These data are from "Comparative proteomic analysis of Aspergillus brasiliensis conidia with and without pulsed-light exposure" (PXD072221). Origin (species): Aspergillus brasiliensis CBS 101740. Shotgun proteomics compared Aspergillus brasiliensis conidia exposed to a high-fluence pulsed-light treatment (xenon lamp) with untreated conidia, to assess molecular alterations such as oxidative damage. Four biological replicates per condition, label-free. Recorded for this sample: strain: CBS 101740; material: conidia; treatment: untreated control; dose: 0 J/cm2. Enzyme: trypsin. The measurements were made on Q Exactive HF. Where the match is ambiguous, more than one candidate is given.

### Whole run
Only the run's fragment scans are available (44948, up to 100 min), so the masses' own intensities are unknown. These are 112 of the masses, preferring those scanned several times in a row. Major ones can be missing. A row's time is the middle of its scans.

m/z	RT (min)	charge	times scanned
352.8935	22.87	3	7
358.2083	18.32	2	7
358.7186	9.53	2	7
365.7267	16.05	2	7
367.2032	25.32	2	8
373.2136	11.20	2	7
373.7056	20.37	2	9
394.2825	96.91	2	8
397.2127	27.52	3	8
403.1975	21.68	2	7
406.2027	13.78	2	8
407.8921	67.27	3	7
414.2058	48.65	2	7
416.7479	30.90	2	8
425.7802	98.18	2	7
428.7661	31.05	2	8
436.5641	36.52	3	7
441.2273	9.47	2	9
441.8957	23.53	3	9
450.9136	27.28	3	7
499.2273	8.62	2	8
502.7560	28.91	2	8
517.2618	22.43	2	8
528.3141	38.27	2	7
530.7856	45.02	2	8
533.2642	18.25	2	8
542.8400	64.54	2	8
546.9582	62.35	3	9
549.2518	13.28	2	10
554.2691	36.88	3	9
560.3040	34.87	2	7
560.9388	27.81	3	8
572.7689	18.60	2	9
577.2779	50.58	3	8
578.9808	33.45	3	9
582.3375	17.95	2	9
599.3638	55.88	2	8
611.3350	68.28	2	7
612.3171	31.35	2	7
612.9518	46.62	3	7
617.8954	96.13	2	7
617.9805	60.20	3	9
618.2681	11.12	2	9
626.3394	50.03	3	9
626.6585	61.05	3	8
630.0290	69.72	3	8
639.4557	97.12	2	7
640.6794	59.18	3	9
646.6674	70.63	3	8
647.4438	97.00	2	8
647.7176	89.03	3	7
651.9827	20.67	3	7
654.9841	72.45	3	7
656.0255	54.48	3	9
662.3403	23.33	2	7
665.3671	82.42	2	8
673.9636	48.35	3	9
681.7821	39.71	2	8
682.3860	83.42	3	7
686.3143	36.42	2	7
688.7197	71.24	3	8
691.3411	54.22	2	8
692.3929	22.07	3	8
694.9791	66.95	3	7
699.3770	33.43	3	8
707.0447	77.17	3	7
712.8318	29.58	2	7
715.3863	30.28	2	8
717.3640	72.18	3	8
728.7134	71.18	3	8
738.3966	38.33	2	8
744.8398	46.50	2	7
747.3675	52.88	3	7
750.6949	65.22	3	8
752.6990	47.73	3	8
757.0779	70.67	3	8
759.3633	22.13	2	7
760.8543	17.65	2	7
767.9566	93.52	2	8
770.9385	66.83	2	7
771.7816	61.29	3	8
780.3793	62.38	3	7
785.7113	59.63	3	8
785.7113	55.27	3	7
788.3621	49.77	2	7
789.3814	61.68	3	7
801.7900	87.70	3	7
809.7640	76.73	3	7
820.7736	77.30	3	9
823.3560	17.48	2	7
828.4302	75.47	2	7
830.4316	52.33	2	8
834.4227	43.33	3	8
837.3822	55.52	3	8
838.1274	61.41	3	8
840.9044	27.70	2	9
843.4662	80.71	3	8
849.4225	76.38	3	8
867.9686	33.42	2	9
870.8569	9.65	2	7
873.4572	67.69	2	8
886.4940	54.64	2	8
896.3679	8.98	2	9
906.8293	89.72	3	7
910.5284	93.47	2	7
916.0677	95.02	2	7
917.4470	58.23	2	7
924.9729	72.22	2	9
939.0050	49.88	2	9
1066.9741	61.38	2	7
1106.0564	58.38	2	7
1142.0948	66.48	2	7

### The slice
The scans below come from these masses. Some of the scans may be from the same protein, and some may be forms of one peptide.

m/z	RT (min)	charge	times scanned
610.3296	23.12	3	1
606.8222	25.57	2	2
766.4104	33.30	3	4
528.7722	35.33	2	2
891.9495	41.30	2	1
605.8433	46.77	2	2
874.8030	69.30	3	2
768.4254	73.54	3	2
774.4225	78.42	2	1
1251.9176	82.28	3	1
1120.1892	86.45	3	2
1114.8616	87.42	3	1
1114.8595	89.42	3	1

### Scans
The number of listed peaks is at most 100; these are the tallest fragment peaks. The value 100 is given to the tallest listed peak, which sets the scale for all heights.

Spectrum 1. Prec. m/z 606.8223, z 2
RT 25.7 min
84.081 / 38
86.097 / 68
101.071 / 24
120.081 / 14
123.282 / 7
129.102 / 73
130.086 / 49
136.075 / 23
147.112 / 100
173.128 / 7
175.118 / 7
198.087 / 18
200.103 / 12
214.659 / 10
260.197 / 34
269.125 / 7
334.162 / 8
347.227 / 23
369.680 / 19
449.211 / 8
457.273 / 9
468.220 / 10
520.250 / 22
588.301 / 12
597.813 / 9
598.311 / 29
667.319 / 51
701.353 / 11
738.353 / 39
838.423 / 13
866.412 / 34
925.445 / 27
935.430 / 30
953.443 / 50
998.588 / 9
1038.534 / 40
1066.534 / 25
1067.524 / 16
Identified fragments: 147.11 = y1+ +K, 260.20 = y2+ +L, 347.23 = y3+ +S, 449.21 = b3+ +RYE, 520.25 = b4+ +A, 667.32 = b5+ +F, 334.16 = b5++, 738.35 = b6+ +A, 369.68 = b6++, 866.41 = b7+ +Q, 953.44 = b8+ +S, 1066.53 = b9+ +L, 129.10 = y1-H2O+, 130.09 = y1-NH3+, 457.27 = y4-H2O+, 935.43 = b8-H2O+, 468.22 = b8-H2O++, 838.42 = a7+, 925.45 = a8+, 1038.53 = a9+, 597.81 = p-H2O++, 598.31 = p-NH3++, 200.10 = int. AQ, 84.08 = imm K-NH3, 86.10 = imm L/I, 101.07 = imm Q, 120.08 = imm F, 136.08 = imm Y
Plausible peptides:
1. RYEAFAQSLK (prob. 0.99)

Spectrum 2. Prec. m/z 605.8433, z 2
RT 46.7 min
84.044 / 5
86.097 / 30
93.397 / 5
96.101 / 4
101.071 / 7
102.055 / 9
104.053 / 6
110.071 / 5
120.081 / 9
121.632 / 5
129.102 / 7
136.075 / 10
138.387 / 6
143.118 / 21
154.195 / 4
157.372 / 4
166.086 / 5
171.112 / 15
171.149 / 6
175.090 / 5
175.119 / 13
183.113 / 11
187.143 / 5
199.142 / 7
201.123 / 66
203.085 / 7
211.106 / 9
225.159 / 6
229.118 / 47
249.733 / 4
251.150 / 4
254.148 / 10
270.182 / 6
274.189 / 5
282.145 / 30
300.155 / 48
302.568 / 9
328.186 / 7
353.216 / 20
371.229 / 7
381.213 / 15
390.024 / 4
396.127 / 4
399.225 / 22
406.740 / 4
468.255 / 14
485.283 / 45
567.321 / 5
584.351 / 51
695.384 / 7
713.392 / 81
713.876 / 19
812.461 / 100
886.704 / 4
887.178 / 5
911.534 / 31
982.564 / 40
Identified fragments: 175.12 = y1+ +R, 274.19 = y2+ +V, 485.28 = y4+ +PN, 584.35 = y5+ +V, 713.39 = y6+ +E, 812.46 = y7+ +V, 911.53 = y8+ +V, 982.56 = y9+ +A, 229.12 = b2+ +EV, 300.16 = b3+ +A, 399.23 = b4+ +V, 468.26 = y4-NH3+, 567.32 = y5-NH3+, 695.38 = y6-H2O+, 211.11 = b2-H2O+, 282.15 = b3-H2O+, 381.21 = b4-H2O+, 102.06 = a1+, 201.12 = a2+, 371.23 = a4+, 143.12 = int. VA-CO, 171.11 = int. VA, 171.15 = int. VV-CO, 199.14 = int. VV, 270.18 = int. VAV, 328.19 = int. VVE, 84.04 = imm E-H2O
Plausible peptides:
1. EVAVVEVPNVR (prob. 0.99)

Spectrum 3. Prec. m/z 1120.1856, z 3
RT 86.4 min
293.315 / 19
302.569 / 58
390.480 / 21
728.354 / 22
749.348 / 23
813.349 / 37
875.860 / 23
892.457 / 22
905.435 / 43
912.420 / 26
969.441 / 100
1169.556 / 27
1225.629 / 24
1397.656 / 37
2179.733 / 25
Identified fragments: 813.35 = y6+, 912.42 = y7+ +V, 969.44 = y8+ +G, 1169.56 = y10+ +SL, 1397.66 = y12+ +LD, 728.35 = b6-H2O+
Plausible peptides:
1. EKM(ox)DLIDLDEDTIDAEVLDSLGVTM(ox)ENFR (prob. 0.60)
2. anything else (prob. 0.40)

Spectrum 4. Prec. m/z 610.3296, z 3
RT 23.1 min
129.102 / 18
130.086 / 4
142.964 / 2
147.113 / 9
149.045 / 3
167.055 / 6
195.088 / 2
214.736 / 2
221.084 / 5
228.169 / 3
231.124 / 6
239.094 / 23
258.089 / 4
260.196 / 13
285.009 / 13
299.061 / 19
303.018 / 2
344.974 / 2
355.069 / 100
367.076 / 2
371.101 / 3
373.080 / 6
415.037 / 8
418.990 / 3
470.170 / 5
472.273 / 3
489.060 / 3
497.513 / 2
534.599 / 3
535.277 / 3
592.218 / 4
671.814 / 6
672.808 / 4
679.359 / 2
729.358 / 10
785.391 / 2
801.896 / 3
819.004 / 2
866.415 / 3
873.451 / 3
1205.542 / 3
Identified fragments: 147.11 = y1+ +K, 260.20 = y2+ +I, 472.27 = y4+ +PD, 729.36 = y6+ +PC(cam), 866.42 = y7+ +H, 228.17 = b2+ +VK, 679.36 = b12++, 785.39 = b14++ +PD, 129.10 = y1-H2O+, 130.09 = y1-NH3+
Plausible peptides:
1. VKHGDIITVHPC(cam)PDIK (prob. 0.90)

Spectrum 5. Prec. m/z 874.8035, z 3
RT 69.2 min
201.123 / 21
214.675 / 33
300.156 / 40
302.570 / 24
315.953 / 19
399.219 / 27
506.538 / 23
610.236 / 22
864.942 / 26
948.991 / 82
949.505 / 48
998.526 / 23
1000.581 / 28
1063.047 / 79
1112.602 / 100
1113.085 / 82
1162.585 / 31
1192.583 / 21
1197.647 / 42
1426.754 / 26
Identified fragments: 1000.58 = y9+, 948.99 = y16++, 998.53 = y17++ +V, 1063.05 = y18++ +E, 1112.60 = y19++ +V, 1197.65 = y21++ +AV, 300.16 = b3+ +EVA, 399.22 = b4+ +V, 201.12 = a2+
Plausible peptides:
1. EVAVVEVPNVRWEDIGGLEEVKR (prob. 0.90)

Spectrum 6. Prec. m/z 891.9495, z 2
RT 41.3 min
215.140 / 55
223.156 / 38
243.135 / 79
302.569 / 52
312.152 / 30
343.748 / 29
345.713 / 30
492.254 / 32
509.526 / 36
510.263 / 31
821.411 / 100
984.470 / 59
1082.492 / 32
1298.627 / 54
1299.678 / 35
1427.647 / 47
Identified fragments: 510.26 = y4+, 821.41 = y7+ +PVD, 984.47 = y8+ +Y, 1298.63 = y11+ +SVQ, 243.14 = b2+ +EL, 492.25 = y4-H2O+, 215.14 = a2+, 312.15 = int. PVD
Plausible peptides:
1. ELIESVQYPVDHPEK (prob. 0.90)

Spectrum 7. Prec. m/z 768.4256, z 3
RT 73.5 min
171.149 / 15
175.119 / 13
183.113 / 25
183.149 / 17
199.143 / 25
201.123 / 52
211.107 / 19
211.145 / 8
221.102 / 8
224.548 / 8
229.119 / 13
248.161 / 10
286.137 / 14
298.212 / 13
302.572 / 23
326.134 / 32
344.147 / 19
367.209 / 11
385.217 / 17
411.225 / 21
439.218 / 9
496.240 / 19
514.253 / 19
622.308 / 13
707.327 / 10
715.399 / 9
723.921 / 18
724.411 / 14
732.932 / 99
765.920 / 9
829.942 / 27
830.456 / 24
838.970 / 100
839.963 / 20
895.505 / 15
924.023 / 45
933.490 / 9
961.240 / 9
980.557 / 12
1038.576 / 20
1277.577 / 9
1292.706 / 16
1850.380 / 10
Identified fragments: 248.16 = y2+ +TK, 385.22 = y3+ +H, 732.93 = y13++, 838.97 = y15++ +PD, 895.51 = y16++ +I, 924.02 = y17++ +G, 980.56 = y18++ +I, 229.12 = b2+ +EV, 344.15 = b3+ +D, 514.25 = b5+ +IG, 367.21 = y3-H2O+, 723.92 = y13-H2O++, 724.41 = y13-NH3++, 830.46 = y15-NH3++, 211.11 = b2-H2O+, 326.13 = b3-H2O+, 439.22 = b4-H2O+, 496.24 = b5-H2O+, 201.12 = a2+, 183.15 = int. IP-CO, 211.15 = int. IP
Plausible peptides:
1. EVDIGIPDPTGRLEILSIHTK (prob. 0.90)

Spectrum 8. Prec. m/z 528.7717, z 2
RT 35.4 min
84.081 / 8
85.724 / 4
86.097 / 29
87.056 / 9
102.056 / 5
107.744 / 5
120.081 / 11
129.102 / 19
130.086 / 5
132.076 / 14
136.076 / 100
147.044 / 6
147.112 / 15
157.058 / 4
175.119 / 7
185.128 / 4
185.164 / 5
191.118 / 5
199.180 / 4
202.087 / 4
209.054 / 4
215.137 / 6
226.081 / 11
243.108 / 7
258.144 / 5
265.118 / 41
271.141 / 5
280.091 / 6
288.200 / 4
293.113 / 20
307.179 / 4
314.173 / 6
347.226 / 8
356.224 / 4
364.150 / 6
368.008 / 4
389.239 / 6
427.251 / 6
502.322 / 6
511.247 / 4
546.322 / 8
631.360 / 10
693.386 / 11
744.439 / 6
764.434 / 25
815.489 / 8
Compared with scan 1, this peptide measures about 156.10 Da lighter. The peaks in common include that scan's y1+ and y3+. Moved by the same mass: that scan's b3+ to 293.11 (b2+ here), b4+ to 364.15 (b3+ here).
Identified fragments: 147.11 = y1+ +K, 347.23 = y3+ +SL, 546.32 = y5+ +AQ, 693.39 = y6+ +F, 764.43 = y7+ +A, 293.11 = b2+ +YE, 364.15 = b3+ +A, 129.10 = y1-H2O+, 130.09 = y1-NH3+, 265.12 = a2+, 84.08 = imm K-NH3, 86.10 = imm L/I, 102.06 = imm E, 120.08 = imm F, 136.08 = imm Y
Plausible peptides:
1. YEAFAQSLK (prob. 0.99)
Probable co-eluting peptide: NQAIEIIEK, charge 2, m/z 529.30; its peaks: 243.11 = b2+, 389.24 = y3+, 502.32 = y4+, 631.36 = y5+, 815.49 = y7+

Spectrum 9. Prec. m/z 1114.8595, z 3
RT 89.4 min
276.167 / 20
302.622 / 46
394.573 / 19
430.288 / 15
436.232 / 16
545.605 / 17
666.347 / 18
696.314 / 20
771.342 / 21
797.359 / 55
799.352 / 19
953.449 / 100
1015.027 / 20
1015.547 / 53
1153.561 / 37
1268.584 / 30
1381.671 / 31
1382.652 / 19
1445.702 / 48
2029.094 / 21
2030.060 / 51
Identified fragments: 436.23 = y3+ +NFR, 696.31 = y5+ +ME, 797.36 = y6+ +T, 953.45 = y8+ +GV, 1153.56 = y10+ +SL, 1268.58 = y11+ +D, 1381.67 = y12+ +L
Plausible peptides:
1. EKM(ox)DLIDLDEDTIDAEVLDSLGVTMENFR (prob. 0.90)

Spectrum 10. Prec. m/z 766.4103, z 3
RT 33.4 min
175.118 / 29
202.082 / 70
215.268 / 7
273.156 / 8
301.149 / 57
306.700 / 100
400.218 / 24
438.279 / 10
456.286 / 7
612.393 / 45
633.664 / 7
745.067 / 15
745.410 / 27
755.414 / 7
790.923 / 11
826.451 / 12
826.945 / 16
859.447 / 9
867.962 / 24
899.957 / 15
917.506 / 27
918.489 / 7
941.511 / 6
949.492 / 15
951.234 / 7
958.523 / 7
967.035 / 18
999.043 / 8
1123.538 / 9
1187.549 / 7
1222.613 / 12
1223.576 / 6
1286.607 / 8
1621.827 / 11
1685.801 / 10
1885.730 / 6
Identified fragments: 175.12 = y1+ +R, 612.39 = y5+, 306.70 = y5++, 755.41 = y13++, 826.45 = y15++ +AA, 999.04 = y18++ +VVM(ox), 202.08 = b2+ +SN, 301.15 = b3+ +V, 400.22 = b4+ +V, 967.04 = y18-CH4SO++, 1621.83 = b16-CH4SO+, 273.16 = a3+, 438.28 = int. PALR
Plausible peptides:
1. SNVVVM(ox)AATNRPNSIDPALRR (prob. 0.90)

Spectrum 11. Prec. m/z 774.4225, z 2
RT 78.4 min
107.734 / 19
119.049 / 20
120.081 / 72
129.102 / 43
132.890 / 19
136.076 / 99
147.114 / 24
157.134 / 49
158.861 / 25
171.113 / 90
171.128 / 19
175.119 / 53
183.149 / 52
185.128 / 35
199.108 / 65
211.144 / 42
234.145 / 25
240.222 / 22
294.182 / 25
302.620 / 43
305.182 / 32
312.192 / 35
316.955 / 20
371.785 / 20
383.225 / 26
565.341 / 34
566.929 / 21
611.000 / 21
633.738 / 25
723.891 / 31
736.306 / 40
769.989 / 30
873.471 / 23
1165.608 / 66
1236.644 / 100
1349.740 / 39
Identified fragments: 147.11 = y1+ +K, 234.15 = y2+ +S, 305.18 = y3+ +A, 565.34 = y5+ +FI, 1165.61 = y11+, 1236.64 = y12+ +A, 1349.74 = y13+ +I, 723.89 = y14++ +P, 199.11 = b2+ +TP, 312.19 = b3+ +I, 383.23 = b4+ +A, 129.10 = y1-H2O+, 294.18 = b3-H2O+, 171.11 = a2+, 157.13 = int. IA-CO, 183.15 = int. PI-CO, 185.13 = int. IA, 211.14 = int. PI, 120.08 = imm F
Plausible peptides:
1. TPIAGDIDLSFIASK (prob. 0.99)

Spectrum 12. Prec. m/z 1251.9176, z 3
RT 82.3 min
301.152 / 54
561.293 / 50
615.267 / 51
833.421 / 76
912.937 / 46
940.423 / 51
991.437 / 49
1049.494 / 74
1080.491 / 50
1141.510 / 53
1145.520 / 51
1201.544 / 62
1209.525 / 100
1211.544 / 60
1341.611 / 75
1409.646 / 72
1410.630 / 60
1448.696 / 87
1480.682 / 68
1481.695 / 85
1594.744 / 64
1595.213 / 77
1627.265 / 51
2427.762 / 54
Identified fragments: 833.42 = y7+, 1049.49 = y9+ +SE, 1209.53 = y10+ +C(cam), 1409.65 = y12+ +SL, 1480.68 = y13+ +A, 615.27 = b6+, 940.42 = b9-H2O+, 1481.70 = y13+ iso1
Plausible peptides:
1. LGDDVDLETIAAETHGYVGSDLASLC(cam)SEAAM(ox)QQIR at M+2 (prob. 0.60)
2. anything else (prob. 0.40)

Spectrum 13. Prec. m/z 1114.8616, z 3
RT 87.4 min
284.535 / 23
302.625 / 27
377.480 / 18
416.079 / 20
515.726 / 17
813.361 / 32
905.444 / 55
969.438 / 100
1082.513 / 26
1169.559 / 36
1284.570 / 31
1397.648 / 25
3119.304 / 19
Identified fragments: 813.36 = y6+, 969.44 = y8+ +GV, 1082.51 = y9+ +L, 1169.56 = y10+ +S, 1284.57 = y11+ +D, 1397.65 = y12+ +L
Plausible peptides:
1. EKMDLIDLDEDTIDAEVLDSLGVTM(ox)ENFR (prob. 0.60)
2. anything else (prob. 0.40)

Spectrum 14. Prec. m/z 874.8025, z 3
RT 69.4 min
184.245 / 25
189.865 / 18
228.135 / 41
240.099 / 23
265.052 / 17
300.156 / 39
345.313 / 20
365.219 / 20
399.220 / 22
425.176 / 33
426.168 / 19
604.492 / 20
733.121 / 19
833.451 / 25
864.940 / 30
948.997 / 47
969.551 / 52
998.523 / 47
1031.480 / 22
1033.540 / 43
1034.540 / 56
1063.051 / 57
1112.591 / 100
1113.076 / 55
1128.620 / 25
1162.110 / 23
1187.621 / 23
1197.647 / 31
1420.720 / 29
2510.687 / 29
The same precursor as scan 5 and at about the same time. The peaks in common include that scan's b3+, b4+, y16++, y17++, y18++, y19++ and y21++.
Identified fragments: 949.00 = y16++, 998.52 = y17++ +V, 1063.05 = y18++ +E, 1112.59 = y19++ +V, 1162.11 = y20++ +V, 1197.65 = y21++ +A, 300.16 = b3+ +EVA, 399.22 = b4+ +V, 228.14 = int. IGG
Plausible peptides:
1. EVAVVEVPNVRWEDIGGLEEVKR (prob. 0.90)

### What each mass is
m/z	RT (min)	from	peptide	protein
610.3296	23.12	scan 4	VKHGDIITVHPC(cam)PDIK	Cell division control protein 48 (A0A1L9U660)
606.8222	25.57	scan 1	RYEAFAQSLK	Cell division control protein 48 (A0A1L9U660)
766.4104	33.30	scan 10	SNVVVM(ox)AATNRPNSIDPALRR	Cell division control protein 48 (A0A1L9U660)
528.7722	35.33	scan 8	YEAFAQSLK	Cell division control protein 48 (A0A1L9U660)
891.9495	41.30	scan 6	ELIESVQYPVDHPEK	Cell division control protein 48 (A0A1L9U660)
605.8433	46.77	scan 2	EVAVVEVPNVR	Cell division control protein 48 (A0A1L9U660)
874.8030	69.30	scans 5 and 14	EVAVVEVPNVRWEDIGGLEEVKR	Cell division control protein 48 (A0A1L9U660)
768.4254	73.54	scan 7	EVDIGIPDPTGRLEILSIHTK	Cell division control protein 48 (A0A1L9U660)
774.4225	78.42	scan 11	TPIAGDIDLSFIASK	Cell division control protein 48 (A0A1L9U660)
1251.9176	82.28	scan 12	LGDDVDLETIAAETHGYVGSDLASLC(cam)SEAAM(ox)QQIR at M+2 (uncertain)	Cell division control protein 48 (A0A1L9U660), if the peptide is right
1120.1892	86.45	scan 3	EKM(ox)DLIDLDEDTIDAEVLDSLGVTM(ox)ENFR (uncertain)	Cell division control protein 48 (A0A1L9U660), if the peptide is right
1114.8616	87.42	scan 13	EKMDLIDLDEDTIDAEVLDSLGVTM(ox)ENFR (uncertain)	Cell division control protein 48 (A0A1L9U660), if the peptide is right
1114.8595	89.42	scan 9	EKM(ox)DLIDLDEDTIDAEVLDSLGVTMENFR	Cell division control protein 48 (A0A1L9U660)

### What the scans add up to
- Scans 1, 2, 4, 5, 6, 7, 8, 9, 10, 11 and 14: 10 peptides of Cell division control protein 48 (ASPBRDRAFT_59151, A0A1L9U660). These scans cover residues 112-127, 357-377, 384-404, 443-471, 484-521, 683-697 and 778-787 of its 820 residues. Scans 3, 12 and 13 may belong here too.